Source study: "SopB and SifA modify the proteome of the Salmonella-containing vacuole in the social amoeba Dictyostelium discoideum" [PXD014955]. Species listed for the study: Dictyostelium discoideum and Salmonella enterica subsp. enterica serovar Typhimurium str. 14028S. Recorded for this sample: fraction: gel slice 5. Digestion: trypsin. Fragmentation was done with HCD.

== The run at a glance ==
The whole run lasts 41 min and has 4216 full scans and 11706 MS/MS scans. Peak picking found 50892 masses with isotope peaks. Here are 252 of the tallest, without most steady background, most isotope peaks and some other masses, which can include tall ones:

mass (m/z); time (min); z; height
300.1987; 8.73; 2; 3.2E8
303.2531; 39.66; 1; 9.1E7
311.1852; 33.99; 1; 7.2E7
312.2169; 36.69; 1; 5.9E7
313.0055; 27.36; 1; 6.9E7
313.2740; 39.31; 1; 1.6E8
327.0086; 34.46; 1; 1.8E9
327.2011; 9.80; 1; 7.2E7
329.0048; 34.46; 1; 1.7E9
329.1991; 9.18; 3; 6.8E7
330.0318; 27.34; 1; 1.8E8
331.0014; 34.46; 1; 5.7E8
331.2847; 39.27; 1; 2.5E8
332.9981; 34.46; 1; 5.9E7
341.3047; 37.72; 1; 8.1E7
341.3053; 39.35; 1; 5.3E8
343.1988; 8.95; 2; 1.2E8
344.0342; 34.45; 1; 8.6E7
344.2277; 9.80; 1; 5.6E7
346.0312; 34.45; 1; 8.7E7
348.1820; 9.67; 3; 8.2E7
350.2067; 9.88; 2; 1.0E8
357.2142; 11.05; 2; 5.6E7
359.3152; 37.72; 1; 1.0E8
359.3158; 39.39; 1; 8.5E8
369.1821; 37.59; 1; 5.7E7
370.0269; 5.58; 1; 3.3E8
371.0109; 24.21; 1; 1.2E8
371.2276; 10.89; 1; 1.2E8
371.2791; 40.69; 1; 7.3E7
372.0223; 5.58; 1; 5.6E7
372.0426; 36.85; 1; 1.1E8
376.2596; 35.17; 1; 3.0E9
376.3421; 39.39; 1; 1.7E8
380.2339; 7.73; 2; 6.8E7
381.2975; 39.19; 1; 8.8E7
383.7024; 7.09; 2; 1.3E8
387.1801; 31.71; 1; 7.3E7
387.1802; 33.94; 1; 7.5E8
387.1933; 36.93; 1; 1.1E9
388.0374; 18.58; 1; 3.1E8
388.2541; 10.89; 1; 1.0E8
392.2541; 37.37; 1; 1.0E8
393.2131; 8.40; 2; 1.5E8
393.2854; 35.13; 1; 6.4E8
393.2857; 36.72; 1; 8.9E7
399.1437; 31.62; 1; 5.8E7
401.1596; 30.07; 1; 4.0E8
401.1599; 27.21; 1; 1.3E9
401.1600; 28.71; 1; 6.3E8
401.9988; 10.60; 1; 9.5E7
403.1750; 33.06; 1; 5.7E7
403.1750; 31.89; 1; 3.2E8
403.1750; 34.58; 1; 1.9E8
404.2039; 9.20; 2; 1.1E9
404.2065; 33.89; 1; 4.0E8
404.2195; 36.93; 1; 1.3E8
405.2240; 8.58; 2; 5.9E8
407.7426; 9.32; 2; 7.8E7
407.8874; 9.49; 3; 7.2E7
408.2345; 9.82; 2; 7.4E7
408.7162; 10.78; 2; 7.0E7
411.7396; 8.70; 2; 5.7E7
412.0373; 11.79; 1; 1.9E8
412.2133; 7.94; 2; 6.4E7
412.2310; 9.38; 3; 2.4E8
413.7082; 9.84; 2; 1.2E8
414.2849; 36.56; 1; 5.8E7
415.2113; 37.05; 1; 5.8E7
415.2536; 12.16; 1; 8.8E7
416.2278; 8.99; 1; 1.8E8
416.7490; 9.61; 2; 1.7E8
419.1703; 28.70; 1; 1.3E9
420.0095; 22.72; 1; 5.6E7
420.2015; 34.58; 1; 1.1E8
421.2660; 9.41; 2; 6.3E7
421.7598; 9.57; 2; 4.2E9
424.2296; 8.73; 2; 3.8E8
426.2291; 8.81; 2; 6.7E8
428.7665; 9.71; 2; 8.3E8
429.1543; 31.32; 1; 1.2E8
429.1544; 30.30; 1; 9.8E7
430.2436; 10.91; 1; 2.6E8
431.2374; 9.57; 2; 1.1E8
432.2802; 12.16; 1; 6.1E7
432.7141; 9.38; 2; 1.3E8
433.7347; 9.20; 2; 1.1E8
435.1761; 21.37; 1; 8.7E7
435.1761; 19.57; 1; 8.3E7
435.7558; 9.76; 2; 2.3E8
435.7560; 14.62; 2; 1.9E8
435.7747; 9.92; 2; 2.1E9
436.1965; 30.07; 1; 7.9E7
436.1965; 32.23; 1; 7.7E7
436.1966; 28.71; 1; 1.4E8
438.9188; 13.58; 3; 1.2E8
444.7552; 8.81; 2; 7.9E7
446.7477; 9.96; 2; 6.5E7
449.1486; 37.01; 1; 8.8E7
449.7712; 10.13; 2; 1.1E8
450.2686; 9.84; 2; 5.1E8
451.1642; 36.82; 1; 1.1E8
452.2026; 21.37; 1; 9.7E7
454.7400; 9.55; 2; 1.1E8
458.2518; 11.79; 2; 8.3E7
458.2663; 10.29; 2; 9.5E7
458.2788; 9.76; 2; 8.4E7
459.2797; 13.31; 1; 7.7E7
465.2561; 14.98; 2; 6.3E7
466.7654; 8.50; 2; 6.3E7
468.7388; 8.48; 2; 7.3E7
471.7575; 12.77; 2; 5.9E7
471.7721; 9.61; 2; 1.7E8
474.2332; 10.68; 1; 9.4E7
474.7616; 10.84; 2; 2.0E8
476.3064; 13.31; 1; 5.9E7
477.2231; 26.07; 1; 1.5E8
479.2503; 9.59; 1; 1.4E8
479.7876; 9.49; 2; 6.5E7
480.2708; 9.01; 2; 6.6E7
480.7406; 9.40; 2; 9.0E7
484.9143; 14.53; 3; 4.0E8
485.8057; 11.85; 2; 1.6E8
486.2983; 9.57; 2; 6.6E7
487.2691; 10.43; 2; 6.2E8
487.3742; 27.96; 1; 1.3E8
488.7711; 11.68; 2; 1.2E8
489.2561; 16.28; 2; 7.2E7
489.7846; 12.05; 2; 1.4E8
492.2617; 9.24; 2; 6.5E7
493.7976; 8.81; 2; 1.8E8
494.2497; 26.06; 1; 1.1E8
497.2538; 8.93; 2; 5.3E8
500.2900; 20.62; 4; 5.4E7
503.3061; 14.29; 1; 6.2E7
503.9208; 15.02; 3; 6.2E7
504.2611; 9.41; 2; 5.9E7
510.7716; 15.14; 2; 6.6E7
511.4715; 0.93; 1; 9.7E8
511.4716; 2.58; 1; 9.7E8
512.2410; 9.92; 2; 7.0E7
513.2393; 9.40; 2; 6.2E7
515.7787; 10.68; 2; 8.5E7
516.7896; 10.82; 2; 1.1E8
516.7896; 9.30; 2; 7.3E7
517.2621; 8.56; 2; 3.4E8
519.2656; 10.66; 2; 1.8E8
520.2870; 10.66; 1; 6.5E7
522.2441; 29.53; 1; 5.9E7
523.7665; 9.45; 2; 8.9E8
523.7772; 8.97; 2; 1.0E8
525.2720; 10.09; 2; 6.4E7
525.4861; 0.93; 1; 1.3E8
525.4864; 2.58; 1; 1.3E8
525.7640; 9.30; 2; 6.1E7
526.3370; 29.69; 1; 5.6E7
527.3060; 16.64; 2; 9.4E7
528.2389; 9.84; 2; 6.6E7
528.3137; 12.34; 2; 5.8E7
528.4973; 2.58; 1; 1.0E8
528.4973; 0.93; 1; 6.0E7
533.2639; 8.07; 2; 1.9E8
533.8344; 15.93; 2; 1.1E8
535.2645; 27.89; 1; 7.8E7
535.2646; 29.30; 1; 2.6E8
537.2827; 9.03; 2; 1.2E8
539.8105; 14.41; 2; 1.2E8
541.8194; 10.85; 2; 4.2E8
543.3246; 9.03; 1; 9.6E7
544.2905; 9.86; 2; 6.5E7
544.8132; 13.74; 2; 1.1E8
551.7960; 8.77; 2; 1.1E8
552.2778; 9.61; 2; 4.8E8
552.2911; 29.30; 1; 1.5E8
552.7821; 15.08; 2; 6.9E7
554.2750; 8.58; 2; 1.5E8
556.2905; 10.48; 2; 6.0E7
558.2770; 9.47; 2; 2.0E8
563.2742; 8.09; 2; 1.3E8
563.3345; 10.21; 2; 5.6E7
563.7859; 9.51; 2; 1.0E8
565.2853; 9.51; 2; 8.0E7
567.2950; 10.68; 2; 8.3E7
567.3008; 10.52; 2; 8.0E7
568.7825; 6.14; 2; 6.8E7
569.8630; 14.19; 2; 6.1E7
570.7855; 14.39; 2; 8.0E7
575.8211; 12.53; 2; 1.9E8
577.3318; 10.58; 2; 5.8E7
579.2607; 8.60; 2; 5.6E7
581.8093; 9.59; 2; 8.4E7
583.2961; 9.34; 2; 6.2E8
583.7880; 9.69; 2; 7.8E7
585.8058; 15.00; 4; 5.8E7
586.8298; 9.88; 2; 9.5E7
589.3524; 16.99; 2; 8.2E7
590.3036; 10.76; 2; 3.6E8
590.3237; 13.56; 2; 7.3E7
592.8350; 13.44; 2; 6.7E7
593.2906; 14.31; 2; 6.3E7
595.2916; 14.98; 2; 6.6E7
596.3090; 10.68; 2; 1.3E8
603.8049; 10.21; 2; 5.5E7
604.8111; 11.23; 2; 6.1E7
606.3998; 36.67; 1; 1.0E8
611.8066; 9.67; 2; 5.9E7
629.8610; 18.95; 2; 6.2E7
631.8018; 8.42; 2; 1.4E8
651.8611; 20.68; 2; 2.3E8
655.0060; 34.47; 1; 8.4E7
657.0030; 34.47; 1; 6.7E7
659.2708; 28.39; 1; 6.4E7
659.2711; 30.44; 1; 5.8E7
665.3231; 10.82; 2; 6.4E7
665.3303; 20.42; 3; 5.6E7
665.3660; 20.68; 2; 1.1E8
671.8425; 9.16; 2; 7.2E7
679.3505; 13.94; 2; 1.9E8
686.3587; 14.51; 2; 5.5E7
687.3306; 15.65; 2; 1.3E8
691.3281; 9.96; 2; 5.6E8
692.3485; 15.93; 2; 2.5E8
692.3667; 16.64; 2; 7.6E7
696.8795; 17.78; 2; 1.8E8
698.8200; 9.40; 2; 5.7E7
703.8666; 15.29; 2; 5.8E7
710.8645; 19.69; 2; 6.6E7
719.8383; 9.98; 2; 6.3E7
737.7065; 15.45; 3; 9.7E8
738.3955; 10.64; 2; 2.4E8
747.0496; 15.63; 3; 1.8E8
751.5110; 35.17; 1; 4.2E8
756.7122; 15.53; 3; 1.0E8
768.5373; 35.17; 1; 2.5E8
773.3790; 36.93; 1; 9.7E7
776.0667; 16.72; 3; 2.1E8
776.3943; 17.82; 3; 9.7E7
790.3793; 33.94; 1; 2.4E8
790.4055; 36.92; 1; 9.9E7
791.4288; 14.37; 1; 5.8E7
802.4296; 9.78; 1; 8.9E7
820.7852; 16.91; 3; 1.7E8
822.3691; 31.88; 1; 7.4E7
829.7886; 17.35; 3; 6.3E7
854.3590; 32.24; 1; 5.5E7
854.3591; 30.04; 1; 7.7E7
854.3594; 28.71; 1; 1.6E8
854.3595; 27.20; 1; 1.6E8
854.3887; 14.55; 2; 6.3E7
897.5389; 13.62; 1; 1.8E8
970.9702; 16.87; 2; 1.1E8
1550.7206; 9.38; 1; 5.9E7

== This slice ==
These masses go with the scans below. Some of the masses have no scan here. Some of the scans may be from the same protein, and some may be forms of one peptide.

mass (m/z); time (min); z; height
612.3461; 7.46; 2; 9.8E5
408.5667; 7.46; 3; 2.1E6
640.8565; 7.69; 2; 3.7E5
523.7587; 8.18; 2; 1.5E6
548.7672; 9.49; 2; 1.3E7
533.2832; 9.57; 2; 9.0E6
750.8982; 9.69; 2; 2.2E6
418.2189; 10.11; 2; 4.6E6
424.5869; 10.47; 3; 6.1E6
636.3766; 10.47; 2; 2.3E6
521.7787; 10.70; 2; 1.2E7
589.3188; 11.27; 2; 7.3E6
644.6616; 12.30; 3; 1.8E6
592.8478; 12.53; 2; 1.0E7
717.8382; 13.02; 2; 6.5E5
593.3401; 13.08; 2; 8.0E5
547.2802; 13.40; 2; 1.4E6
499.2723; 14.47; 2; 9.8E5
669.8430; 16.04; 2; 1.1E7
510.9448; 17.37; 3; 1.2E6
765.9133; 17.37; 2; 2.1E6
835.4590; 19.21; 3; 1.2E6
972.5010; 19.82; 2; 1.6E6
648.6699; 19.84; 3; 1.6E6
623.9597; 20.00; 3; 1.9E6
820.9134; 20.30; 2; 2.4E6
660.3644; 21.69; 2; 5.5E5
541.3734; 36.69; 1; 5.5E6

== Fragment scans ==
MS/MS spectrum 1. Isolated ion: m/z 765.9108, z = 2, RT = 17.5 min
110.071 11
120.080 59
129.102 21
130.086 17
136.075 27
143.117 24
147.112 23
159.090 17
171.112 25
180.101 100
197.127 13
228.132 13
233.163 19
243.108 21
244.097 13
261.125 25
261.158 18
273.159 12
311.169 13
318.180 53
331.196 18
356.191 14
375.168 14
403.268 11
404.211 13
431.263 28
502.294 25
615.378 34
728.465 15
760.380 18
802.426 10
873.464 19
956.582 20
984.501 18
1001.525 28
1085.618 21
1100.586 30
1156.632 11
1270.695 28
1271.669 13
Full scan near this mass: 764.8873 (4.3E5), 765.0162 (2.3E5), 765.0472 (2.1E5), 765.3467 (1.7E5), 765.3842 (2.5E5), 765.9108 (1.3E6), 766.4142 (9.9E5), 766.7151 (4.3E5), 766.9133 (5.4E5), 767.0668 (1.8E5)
Best match: LM[Oxidation]NAEDLILNQIK [secure, 99%]
Source protein: Type-1 glutamine synthetase 2 (glnA2, P0C7B6)
Explained peaks:
615.378  y5
1270.695  y11
502.294  y4
261.125  b2
147.112  y1
1085.618  y9
129.102  y1-H2O
956.582  y8
130.086  y1-NH3
728.465  y6
375.168  b3
356.191  internal LNQ
311.169  b3-CH4SO
197.127  b2-CH4SO

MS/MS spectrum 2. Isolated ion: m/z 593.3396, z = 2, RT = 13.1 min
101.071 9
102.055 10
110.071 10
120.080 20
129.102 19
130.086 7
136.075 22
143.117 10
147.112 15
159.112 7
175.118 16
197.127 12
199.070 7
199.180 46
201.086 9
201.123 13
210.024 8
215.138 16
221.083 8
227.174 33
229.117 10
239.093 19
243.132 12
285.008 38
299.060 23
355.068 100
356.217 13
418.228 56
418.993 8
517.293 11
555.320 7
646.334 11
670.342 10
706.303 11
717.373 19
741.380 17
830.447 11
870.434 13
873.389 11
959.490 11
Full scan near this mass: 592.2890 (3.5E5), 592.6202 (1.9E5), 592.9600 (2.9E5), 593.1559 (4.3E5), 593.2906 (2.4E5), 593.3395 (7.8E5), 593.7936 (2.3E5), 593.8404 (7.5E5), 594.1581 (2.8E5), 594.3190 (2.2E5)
Best match: LLEIAQ[Deamidated]VPSSK [secure, 99%]
Source protein: UTP--glucose-1-phosphate uridylyltransferase 2 (ugpB, Q54YZ0)
Explained peaks:
418.228  y4
199.180  a2
227.174  b2
717.373  y7
129.102  y1-H2O
147.112  y1
356.217  b3
517.293  y5
646.334  y6
959.490  y9
830.447  y8
102.055  imm. E
130.086  y1-NH3

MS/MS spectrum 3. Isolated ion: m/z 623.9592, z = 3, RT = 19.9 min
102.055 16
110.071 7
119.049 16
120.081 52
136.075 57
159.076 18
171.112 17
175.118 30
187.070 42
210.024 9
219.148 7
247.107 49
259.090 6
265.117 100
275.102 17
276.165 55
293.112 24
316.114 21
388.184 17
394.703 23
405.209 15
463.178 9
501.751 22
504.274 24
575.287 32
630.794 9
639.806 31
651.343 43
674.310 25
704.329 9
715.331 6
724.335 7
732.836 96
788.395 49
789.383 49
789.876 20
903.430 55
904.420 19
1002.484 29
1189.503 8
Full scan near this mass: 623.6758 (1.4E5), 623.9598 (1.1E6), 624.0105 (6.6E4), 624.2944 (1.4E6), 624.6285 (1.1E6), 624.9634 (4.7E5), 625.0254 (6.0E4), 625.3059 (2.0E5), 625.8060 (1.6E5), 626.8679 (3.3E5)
Best match: EYLGEEFVDHFVETR [secure, 99%]
Source protein: Type-1 glutamine synthetase 2 (glnA2, P0C7B6)
Explained peaks:
265.117  a2
732.836  y12++
136.075  imm. Y
903.430  y7
276.165  y2
120.081  imm. F
789.383  y13++
788.395  y6
651.343  y5
187.070  internal GE
575.287  y9++
639.806  y10++
175.118  y1
1002.484  y8
504.274  y4
293.112  b2
394.703  y6++
501.751  y8++
316.114  internal GEE
159.076  internal GE-CO
275.102  b2-H2O
388.184  b3-H2O
171.112  internal LG
102.055  a1
405.209  y3
463.178  internal GEEF
704.329  y11++
630.794  y10-H2O++
724.335  b12-H2O++
110.071  imm. H
259.090  internal EE

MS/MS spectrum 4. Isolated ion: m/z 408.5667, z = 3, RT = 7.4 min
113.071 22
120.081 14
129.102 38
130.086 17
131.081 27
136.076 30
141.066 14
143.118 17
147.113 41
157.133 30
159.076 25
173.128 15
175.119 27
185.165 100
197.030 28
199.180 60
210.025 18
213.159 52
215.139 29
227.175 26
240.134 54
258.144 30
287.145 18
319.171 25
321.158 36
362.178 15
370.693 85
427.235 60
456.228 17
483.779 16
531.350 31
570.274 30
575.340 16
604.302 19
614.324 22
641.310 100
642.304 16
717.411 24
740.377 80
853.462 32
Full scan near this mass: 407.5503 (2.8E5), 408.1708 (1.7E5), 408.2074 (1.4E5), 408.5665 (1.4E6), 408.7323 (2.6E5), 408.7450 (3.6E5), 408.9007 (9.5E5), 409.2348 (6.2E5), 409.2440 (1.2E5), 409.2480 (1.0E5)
Best match: GTVIIVANHGSR [secure, 99%]
Source protein: UTP--glucose-1-phosphate uridylyltransferase 2 (ugpB, Q54YZ0)
Explained peaks:
641.310  y6
185.165  internal VI-CO
370.693  y7++
740.377  y7
427.235  y8++
199.180  internal II-CO
240.134  b3-H2O
213.159  internal VI
321.158  y6++
853.462  y8
570.274  y5
258.144  b3
175.119  y1
131.081  a2
227.175  internal II
159.076  b2
319.171  y3
456.228  y4
483.779  y9++
362.178  y7-NH3++
141.066  b2-H2O

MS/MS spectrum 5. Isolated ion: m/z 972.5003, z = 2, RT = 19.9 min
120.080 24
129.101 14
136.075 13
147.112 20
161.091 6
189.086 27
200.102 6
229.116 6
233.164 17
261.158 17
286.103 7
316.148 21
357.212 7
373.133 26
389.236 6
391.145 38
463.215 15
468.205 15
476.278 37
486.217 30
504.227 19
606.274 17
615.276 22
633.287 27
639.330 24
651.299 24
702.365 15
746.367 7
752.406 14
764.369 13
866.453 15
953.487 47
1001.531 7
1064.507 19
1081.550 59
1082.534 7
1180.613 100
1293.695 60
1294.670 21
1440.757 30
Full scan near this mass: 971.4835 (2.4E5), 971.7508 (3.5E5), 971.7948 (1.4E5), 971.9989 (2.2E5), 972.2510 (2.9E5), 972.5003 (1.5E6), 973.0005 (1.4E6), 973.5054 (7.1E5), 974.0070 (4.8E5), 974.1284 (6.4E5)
Best match: STSDLFIVQSNLYSLEK [secure, 99%]
Source protein: UTP--glucose-1-phosphate uridylyltransferase 2 (ugpB, Q54YZ0)
Explained peaks:
1180.613  y10
1293.695  y11
1081.550  y9
953.487  y8
391.145  b4
476.278  y4
486.217  b5-H2O
1440.757  y12
189.086  b2
633.287  b6-H2O
373.133  b4-H2O
651.299  b6
120.080  imm. F
639.330  y5
316.148  internal SDL
147.112  y1
1064.507  y9-NH3
504.227  b5
261.158  internal LF
233.164  internal LF-CO
866.453  y7
463.215  internal SDLF
752.406  y6
129.101  y1-H2O
764.369  b7
136.075  imm. Y
746.367  b7-H2O
161.091  a2
229.116  internal DL
389.236  y3

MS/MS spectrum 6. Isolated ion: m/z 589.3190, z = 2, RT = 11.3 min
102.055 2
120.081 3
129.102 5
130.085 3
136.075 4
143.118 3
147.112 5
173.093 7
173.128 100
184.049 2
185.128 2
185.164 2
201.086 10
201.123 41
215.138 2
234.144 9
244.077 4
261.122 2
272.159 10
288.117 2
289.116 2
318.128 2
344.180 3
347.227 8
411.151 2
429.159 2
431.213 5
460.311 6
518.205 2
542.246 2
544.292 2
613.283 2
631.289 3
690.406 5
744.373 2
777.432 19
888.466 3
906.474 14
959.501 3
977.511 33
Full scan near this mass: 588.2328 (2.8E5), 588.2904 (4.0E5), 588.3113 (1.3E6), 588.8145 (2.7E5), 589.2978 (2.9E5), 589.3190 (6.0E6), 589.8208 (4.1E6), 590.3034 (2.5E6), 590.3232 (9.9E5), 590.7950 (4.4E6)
Best match: SLAESTELLSK [secure, 99%]
Source protein: Type-1 glutamine synthetase 2 (glnA2, P0C7B6)
Explained peaks:
173.128  a2
201.123  b2
977.511  y9
777.432  y7
906.474  y8
272.159  b3
201.086  internal AE
234.144  y2
347.227  y3
173.093  internal AE-CO
460.311  y4
690.406  y6
129.102  y1-H2O
147.112  y1
431.213  internal STEL
344.180  internal TEL
888.466  y8-H2O
959.501  y9-H2O
130.085  y1-NH3
288.117  internal AES
318.128  internal EST
102.055  imm. E
185.128  internal LA

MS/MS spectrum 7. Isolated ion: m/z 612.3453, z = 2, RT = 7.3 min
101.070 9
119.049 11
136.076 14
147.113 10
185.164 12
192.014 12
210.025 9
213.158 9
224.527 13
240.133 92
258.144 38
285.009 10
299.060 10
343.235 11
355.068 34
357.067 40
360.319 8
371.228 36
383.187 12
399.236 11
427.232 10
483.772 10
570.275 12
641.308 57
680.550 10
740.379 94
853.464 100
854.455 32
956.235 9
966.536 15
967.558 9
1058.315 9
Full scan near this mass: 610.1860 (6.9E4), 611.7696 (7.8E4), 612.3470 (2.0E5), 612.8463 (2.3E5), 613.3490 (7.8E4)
Same neutral mass as scan 4, in a different charge state and at about the same time. Shared peaks include scan 4's b3, y5, y6, y7, y8, y8++ and y9++.
Best match: GTVIIVANHGSR [probable, 90%]
Source protein: UTP--glucose-1-phosphate uridylyltransferase 2 (ugpB, Q54YZ0)
Explained peaks:
853.464  y8
740.379  y7
240.133  b3-H2O
641.308  y6
258.144  b3
371.228  b4
966.536  y9
570.275  y5
185.164  internal VI-CO
343.235  a4
427.232  y8++
483.772  y9++
213.158  internal VI

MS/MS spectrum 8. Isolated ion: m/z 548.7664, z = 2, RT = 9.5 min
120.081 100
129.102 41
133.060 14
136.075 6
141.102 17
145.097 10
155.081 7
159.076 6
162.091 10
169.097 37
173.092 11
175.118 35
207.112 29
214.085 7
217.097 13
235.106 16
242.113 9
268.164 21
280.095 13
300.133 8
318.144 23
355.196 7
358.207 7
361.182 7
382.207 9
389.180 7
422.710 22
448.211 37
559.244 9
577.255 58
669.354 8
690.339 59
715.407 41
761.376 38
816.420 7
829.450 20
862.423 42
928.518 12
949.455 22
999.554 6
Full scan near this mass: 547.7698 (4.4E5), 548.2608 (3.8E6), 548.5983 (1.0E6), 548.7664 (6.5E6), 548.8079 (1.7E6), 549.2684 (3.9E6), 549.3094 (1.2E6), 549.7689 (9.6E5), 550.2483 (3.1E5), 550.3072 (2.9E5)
Best match: FSTALESADR [secure, 99%]
Source protein: Type-1 glutamine synthetase 2 (glnA2, P0C7B6)
Explained peaks:
120.081  imm. F
690.339  y6
577.255  y5
862.423  y8
761.376  y7
448.211  y4
175.118  y1
207.112  a2
318.144  b3-H2O
949.455  y9
422.710  y8-H2O++
235.106  b2
217.097  b2-H2O
173.092  internal TA
145.097  internal TA-CO
559.244  y5-H2O
389.180  b4-H2O
361.182  y3
155.081  internal TA-H2O
159.076  internal SA

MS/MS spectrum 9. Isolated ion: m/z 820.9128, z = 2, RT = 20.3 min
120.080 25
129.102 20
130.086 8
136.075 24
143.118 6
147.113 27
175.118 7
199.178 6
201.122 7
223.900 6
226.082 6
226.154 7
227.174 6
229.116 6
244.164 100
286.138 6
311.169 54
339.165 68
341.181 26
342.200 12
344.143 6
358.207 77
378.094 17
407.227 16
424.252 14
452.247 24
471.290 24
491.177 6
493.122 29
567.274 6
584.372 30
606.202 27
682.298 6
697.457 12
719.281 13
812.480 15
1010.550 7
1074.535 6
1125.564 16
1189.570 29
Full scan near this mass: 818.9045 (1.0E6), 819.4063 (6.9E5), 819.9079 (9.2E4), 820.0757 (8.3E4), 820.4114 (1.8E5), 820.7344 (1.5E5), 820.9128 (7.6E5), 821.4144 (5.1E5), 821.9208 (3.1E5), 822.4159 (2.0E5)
Best match: [Gln->pyro-Glu]-QNLLDDM[Oxidation]DIIINPK [secure, 99%]
Source protein: UTP--glucose-1-phosphate uridylyltransferase 2 (ugpB, Q54YZ0)
Explained peaks:
244.164  y2
358.207  y3
339.165  b3
311.169  a3
584.372  y5
493.122  internal DDM[Oxidation]D
1189.570  y10
147.113  y1
341.181  y3-NH3
471.290  y4
452.247  b4
129.102  y1-H2O
378.094  internal DDM[Oxidation]
812.480  y7
424.252  a4
342.200  internal LLD
697.457  y6
130.086  y1-NH3
201.122  internal LD-CO
1010.550  y9-CH4SO
226.154  y2-H2O
226.082  b2
229.116  internal LD
491.177  internal LDDM[Oxidation]
344.143  internal LDD
682.298  b6
1074.535  y9
227.174  internal LL
199.178  internal LL-CO
567.274  b5

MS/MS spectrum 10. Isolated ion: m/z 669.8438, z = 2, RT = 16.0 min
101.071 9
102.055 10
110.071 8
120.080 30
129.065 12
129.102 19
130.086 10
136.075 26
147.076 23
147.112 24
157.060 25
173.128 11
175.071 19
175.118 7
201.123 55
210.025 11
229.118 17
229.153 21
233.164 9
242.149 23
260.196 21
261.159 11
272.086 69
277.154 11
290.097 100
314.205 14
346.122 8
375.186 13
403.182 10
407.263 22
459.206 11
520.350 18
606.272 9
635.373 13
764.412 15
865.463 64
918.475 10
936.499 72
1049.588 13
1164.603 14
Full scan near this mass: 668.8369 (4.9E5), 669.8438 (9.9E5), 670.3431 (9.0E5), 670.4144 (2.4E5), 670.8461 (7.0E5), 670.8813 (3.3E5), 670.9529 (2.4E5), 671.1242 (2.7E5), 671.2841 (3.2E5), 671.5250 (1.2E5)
Best match: SSDLATEDLFLK [secure, 99%]
Source protein: UTP--glucose-1-phosphate uridylyltransferase 2 (ugpB, Q54YZ0)
Explained peaks:
290.097  b3
936.499  y8
272.086  b3-H2O
865.463  y7
201.123  internal DL-CO
120.080  imm. F
157.060  b2-H2O
147.112  y1
147.076  a2
407.263  y3
260.196  y2
175.071  b2
129.102  y1-H2O
520.350  y4
229.118  internal DL
764.412  y6
1164.603  y10
1049.588  y9
375.186  a4
635.373  y5
459.206  internal TEDL
261.159  internal LF
403.182  b4
130.086  y1-NH3
102.055  imm. E
233.164  internal LF-CO
346.122  internal TED

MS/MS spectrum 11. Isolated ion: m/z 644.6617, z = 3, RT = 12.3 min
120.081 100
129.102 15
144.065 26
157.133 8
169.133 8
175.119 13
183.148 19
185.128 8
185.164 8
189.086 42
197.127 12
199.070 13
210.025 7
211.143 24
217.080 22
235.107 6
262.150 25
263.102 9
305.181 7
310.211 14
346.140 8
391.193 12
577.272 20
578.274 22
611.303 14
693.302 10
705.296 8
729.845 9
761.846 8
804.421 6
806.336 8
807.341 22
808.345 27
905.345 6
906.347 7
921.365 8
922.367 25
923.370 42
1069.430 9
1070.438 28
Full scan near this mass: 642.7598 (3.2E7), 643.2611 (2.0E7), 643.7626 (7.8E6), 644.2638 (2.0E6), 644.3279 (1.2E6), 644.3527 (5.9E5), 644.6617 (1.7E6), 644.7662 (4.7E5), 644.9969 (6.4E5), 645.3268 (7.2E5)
Best match: VPLVLM[Oxidation]NSFNTHQETGK as its M+1 isotope [favoured, 75%]
Source protein: UTP--glucose-1-phosphate uridylyltransferase 2 (ugpB, Q54YZ0), if the peptide is right
Explained peaks:
120.081  imm. F
129.102  y1-H2O
310.211  b3
611.303  y16+++
197.127  b2
729.845  y13-CH4SO++
761.846  y13++
169.133  a2
305.181  y3

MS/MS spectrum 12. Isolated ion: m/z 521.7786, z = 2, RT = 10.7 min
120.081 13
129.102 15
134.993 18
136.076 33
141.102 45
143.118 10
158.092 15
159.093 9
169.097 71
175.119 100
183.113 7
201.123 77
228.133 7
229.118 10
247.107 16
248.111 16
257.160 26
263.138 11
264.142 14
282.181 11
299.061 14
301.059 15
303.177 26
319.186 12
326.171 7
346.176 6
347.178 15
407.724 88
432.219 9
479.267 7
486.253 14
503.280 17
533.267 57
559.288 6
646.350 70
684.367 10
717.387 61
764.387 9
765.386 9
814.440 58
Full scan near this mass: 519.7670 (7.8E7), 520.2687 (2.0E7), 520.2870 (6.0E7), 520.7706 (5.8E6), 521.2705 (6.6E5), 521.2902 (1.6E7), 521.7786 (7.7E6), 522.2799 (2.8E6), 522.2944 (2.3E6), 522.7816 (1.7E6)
Best match: DLPAITEQR [secure, 98%]
Source protein: UTP--glucose-1-phosphate uridylyltransferase 2 (ugpB, Q54YZ0)
Explained peaks:
175.119  y1
407.724  y7++
201.123  a2
169.097  internal PA
646.350  y5
717.387  y6
814.440  y7
533.267  y4
141.102  internal PA-CO
303.177  y2
158.092  y1-NH3
282.181  internal LPA
229.118  b2
432.219  y3
326.171  b3

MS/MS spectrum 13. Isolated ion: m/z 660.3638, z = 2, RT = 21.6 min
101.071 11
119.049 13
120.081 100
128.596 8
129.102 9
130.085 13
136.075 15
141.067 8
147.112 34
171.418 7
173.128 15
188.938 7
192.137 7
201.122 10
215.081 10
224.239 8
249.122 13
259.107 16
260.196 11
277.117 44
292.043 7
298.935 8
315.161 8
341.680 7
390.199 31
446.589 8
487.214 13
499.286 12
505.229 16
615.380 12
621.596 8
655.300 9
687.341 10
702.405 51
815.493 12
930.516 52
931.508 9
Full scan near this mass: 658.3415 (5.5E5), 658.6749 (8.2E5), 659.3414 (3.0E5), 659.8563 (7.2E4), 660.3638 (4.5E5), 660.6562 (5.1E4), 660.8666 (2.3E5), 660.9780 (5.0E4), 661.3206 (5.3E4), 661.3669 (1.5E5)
Best match: [Formyl]-TFLDLSVQQIK [probable, 90%]
Source protein: UTP--glucose-1-phosphate uridylyltransferase 2 (ugpB, Q54YZ0)
Explained peaks:
120.081  imm. F
930.516  y8
702.405  y6
277.117  b2
147.112  y1
390.199  b3
259.107  b2-H2O
505.229  b4
173.128  internal LS-CO
130.085  y1-NH3
249.122  a2
487.214  b4-H2O
499.286  y4-NH3
815.493  y7
615.380  y5
101.071  imm. Q
260.196  y2
687.341  b6-H2O
201.122  internal LS
129.102  y1-H2O

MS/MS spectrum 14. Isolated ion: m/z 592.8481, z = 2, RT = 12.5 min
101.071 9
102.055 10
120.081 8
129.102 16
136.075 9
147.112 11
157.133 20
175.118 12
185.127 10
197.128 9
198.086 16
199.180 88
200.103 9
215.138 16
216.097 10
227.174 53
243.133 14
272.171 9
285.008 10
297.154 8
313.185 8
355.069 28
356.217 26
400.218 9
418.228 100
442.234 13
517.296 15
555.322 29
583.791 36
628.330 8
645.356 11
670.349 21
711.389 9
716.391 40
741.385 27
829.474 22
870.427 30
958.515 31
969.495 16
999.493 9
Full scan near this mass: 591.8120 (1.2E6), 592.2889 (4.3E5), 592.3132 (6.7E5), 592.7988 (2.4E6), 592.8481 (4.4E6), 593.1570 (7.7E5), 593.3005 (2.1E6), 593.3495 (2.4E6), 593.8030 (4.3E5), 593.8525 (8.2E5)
Compared with scan 2, this peptide measures about 0.98 Da lighter. Shared peaks include that scan's b2, b3, y1, y4 and y5. Moved by the same mass: that scan's y6 to 645.356, y7 to 716.391, y8 to 829.474, y9 to 958.515.
Best match: LLEIAQVPSSK [secure, 99%]
Source protein: UTP--glucose-1-phosphate uridylyltransferase 2 (ugpB, Q54YZ0)
Explained peaks:
418.228  y4
199.180  a2
227.174  b2
716.391  y7
958.515  y9
356.217  b3
829.474  y8
157.133  internal IA-CO
215.138  internal LE-CO
129.102  y1-H2O
517.296  y5
243.133  internal LE
645.356  y6
147.112  y1
185.127  internal IA
102.055  imm. E
101.071  imm. Q
200.103  internal AQ
197.128  internal VP
400.218  y4-H2O
628.330  y6-NH3
313.185  internal IAQ

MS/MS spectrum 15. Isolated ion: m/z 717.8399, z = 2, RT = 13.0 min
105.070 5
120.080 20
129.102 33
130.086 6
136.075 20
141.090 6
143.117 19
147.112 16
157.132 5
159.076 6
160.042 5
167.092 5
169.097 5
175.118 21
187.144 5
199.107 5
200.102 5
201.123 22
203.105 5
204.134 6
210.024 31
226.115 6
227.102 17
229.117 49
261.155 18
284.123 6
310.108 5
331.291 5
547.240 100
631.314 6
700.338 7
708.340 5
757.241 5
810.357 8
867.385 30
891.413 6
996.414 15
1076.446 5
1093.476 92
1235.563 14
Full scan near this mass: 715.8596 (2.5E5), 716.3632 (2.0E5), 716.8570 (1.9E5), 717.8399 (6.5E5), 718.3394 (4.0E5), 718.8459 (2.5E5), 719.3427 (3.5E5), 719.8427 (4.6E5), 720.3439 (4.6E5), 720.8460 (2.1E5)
Best match: IDIPEGSEFE[Carbamidomethyl]NK [outside chance, 35%] or IDIPEGSE[Carbamidomethyl]FENK [outside chance, 35%]
The fragments leave the site open.
Source protein: UTP--glucose-1-phosphate uridylyltransferase 2 (ugpB, Q54YZ0), if the peptide is right
Explained peaks for the leading candidate:
547.240  y9++
1093.476  y9
229.117  b2
129.102  y1-H2O
867.385  y7
201.123  a2
120.080  imm. F
261.155  y2
227.102  internal PE
147.112  y1
996.414  y8
810.357  y6
130.086  y1-NH3
284.123  internal PEG
1076.446  y9-NH3
199.107  internal PE-CO

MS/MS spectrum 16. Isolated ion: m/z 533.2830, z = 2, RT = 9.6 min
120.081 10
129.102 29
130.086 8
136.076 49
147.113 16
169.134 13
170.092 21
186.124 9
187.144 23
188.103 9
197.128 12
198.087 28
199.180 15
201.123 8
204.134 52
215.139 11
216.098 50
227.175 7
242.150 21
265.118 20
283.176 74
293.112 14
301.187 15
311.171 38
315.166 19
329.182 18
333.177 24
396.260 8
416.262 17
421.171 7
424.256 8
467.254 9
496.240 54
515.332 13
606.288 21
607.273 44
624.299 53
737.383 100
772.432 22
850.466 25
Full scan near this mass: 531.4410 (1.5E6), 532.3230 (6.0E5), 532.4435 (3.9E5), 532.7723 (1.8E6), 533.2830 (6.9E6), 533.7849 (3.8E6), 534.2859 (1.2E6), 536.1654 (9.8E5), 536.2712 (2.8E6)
Best match: GGTLIQYEGK [secure, 99%]
Source protein: UTP--glucose-1-phosphate uridylyltransferase 2 (ugpB, Q54YZ0)
Explained peaks:
737.383  y6
496.240  y4
624.299  y5
204.134  y2
216.098  b3
136.076  imm. Y
607.273  y5-NH3
311.171  b4-H2O
129.102  y1-H2O
198.087  b3-H2O
850.466  y7
333.177  y3
187.144  internal TL-CO
242.150  internal IQ
606.288  y5-H2O
265.118  internal YE-CO
315.166  y3-H2O
329.182  b4
147.113  y1
301.187  a4
199.180  internal LI-CO
293.112  internal YE
197.128  internal TL-H2O
215.139  internal TL
186.124  y2-H2O
188.103  a3
467.254  y8-H2O++
130.086  y1-NH3
424.256  b5-H2O
227.175  internal LI
421.171  internal QYE

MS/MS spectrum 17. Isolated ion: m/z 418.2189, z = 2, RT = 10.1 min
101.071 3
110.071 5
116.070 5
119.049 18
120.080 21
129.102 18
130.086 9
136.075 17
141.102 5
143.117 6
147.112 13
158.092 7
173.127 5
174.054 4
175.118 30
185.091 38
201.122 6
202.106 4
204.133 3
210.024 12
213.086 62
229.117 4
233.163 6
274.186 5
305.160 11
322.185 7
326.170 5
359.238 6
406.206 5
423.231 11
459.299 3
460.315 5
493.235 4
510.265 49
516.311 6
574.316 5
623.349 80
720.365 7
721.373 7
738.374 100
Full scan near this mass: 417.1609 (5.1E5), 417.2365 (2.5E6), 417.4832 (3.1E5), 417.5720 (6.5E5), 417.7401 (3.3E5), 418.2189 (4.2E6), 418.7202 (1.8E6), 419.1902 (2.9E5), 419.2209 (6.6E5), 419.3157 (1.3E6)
Best match: PDLSTFR [secure, 99%]
Source protein: Type-1 glutamine synthetase 2 (glnA2, P0C7B6)
Explained peaks:
738.374  y6
623.349  y5
213.086  b2
510.265  y4
185.091  a2
175.118  y1
120.080  imm. F
423.231  y3
305.160  y2-NH3
720.365  y6-H2O
322.185  y2
158.092  y1-NH3
201.122  internal LS
173.127  internal LS-CO
326.170  b3
406.206  y3-NH3
493.235  y4-NH3
229.117  internal DL

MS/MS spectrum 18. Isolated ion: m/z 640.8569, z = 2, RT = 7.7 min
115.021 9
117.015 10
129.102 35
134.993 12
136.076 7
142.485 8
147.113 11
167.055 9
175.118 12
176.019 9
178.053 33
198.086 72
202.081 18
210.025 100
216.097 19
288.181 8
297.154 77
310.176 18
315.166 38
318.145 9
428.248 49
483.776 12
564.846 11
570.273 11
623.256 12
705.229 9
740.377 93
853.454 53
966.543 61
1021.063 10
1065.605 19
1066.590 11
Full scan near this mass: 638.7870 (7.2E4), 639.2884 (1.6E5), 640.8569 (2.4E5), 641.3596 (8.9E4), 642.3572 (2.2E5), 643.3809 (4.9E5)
Relative to scan 4, the neutral mass is about 57.02 Da heavier. The peaks in common include that scan's y1, y5, y7, y8 and y9++. Moved by the same mass: that scan's b2 to 216.097, b3 to 315.166.
Best match: [Carbamidomethyl]-GTVIIVANHGSR [favoured, 70%]
Source protein: UTP--glucose-1-phosphate uridylyltransferase 2 (ugpB, Q54YZ0), if the peptide is right
Explained peaks:
740.377  y7
297.154  b3-H2O
198.086  b2-H2O
966.543  y9
853.454  y8
428.248  b4
315.166  b3
216.097  b2
1065.605  y10
483.776  y9++
175.118  y1
570.273  y5

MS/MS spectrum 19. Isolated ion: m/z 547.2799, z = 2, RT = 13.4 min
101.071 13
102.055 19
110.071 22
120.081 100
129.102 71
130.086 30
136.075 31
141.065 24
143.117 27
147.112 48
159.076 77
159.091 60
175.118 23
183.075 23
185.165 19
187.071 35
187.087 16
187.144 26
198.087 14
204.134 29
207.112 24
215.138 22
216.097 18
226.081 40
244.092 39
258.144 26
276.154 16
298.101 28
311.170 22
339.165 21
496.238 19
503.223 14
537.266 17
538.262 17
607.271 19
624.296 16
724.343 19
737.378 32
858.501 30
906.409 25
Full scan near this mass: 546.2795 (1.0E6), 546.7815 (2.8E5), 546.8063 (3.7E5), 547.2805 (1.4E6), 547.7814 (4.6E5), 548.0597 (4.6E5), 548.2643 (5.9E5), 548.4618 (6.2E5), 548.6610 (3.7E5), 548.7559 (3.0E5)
Against scan 16, the neutral mass is about 27.99 Da heavier. The peaks in common include that scan's y1, y2, y4, y5 and y6. Shifted by that mass: scan 16's b3 to 244.092.
Best match: [Formyl]-GGTLIQYEGK [favoured, 80%] or GGT[Formyl]LIQYEGK [outside chance, 5%]
The fragments leave the site open.
Source protein: UTP--glucose-1-phosphate uridylyltransferase 2 (ugpB, Q54YZ0)
Explained peaks for the leading candidate:
129.102  y1-H2O
147.112  y1
226.081  b3-H2O
244.092  b3
737.378  y6
136.075  imm. Y
130.086  y1-NH3
204.134  y2
339.165  b4-H2O
607.271  y5-NH3
102.055  imm. E
496.238  y4
216.097  a3
624.296  y5
101.071  imm. Q

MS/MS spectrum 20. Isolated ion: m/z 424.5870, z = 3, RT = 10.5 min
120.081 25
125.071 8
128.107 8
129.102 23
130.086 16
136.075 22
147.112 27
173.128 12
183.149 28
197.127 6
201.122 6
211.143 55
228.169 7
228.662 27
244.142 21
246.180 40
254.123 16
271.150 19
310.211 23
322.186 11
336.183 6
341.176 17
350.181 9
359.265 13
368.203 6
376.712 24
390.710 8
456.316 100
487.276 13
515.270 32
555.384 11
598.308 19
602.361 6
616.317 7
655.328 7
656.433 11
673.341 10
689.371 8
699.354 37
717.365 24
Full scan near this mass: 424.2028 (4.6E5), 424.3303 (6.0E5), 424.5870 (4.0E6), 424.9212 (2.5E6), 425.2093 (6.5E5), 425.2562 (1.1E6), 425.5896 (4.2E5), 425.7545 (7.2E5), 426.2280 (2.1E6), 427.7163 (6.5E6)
Best match: NRPFTTVPLVK [secure, 99%]
Source protein: UTP--glucose-1-phosphate uridylyltransferase 2 (ugpB, Q54YZ0)
Explained peaks:
456.316  y4
211.143  internal PL
246.180  y2
699.354  b6-H2O
515.270  b4
183.149  internal PL-CO
147.112  y1
228.662  y4++
120.081  imm. F
717.365  b6
310.211  internal VPL
129.102  y1-H2O
598.308  b5-H2O
271.150  b2
130.086  y1-NH3
254.123  b2-NH3
487.276  a4
359.265  y3
173.128  internal TV-CO
656.433  y6
555.384  y5
350.181  b6-H2O++
689.371  a6
616.317  b5
228.169  y2-H2O
197.127  internal VP
201.122  internal TV
368.203  b3

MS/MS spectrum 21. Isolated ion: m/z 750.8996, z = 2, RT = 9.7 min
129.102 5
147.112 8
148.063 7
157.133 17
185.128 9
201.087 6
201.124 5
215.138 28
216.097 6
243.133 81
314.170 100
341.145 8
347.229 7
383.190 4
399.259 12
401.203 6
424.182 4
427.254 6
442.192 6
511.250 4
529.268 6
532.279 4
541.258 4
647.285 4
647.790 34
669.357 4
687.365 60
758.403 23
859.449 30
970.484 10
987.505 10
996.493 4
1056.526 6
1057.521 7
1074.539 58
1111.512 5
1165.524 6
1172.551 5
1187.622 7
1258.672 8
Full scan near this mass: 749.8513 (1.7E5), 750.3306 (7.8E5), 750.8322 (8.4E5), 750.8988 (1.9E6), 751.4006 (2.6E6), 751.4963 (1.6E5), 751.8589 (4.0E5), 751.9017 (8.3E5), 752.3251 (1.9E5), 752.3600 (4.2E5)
Best match: LEAISQTAPNETVK [secure, 99%]
Source protein: UTP--glucose-1-phosphate uridylyltransferase 2 (ugpB, Q54YZ0)
Explained peaks:
314.170  b3
243.133  b2
687.365  y6
1074.539  y10
859.449  y8
215.138  a2
758.403  y7
157.133  internal AI-CO
399.259  a4
970.484  y9-NH3
987.505  y9
185.128  internal AI
341.145  internal PNE
147.112  y1
1057.521  y10-NH3
1187.622  y11
347.229  y3
216.097  internal SQ
201.087  internal EA
442.192  internal PNET
401.203  internal EAIS
427.254  b4
1056.526  y10-H2O
201.124  internal IS
129.102  y1-H2O
669.357  y6-H2O
541.258  internal PNETV

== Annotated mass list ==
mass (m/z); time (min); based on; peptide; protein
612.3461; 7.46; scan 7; GTVIIVANHGSR; ugpB
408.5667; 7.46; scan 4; GTVIIVANHGSR; ugpB
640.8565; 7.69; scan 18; [Carbamidomethyl]-GTVIIVANHGSR (uncertain); ugpB, if the peptide is right
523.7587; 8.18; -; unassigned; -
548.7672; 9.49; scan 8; FSTALESADR; glnA2
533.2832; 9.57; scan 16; GGTLIQYEGK; ugpB
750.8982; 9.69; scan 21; LEAISQTAPNETVK; ugpB
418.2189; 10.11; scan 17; PDLSTFR; glnA2
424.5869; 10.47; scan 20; NRPFTTVPLVK; ugpB
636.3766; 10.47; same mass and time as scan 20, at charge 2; NRPFTTVPLVK; ugpB
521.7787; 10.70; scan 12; DLPAITEQR; ugpB
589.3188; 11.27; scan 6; SLAESTELLSK; glnA2
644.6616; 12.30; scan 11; VPLVLM[Oxidation]NSFNTHQETGK as its M+1 isotope (uncertain); ugpB, if the peptide is right
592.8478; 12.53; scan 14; LLEIAQVPSSK; ugpB
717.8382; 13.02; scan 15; IDIPEGSEFE[Carbamidomethyl]NK (only a guess); ugpB, if the peptide is right
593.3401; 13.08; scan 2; LLEIAQ[Deamidated]VPSSK; ugpB
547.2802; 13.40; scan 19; [Formyl]-GGTLIQYEGK (site uncertain); ugpB
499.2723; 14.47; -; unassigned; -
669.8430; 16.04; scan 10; SSDLATEDLFLK; ugpB
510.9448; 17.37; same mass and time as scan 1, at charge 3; LM[Oxidation]NAEDLILNQIK; glnA2
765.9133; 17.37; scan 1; LM[Oxidation]NAEDLILNQIK; glnA2
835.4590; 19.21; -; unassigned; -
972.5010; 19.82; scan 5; STSDLFIVQSNLYSLEK; ugpB
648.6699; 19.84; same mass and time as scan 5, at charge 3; STSDLFIVQSNLYSLEK; ugpB
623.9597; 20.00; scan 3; EYLGEEFVDHFVETR; glnA2
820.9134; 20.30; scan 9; [Gln->pyro-Glu]-QNLLDDM[Oxidation]DIIINPK; ugpB
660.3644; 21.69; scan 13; [Formyl]-TFLDLSVQQIK; ugpB
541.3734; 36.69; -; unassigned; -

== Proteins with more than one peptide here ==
- Scans 1, 3, 6, 8 and 17: 5 peptides of Type-1 glutamine synthetase 2 (glnA2, P0C7B6). These scans cover residues 67-79, 150-156, 280-289, 468-478 and 484-498 of its 521 residues.
- Scans 2, 4, 5, 7, 9, 10, 12, 13, 14, 16, 19, 20 and 21: 10 peptides of UTP--glucose-1-phosphate uridylyltransferase 2 (ugpB, Q54YZ0). These scans cover residues 23-34, 36-49, 93-101, 138-148, 286-295, 298-308, 339-352, 391-407, 415-425 and 468-479 of its 502 residues. Scans 11, 15 and 18 may belong here too.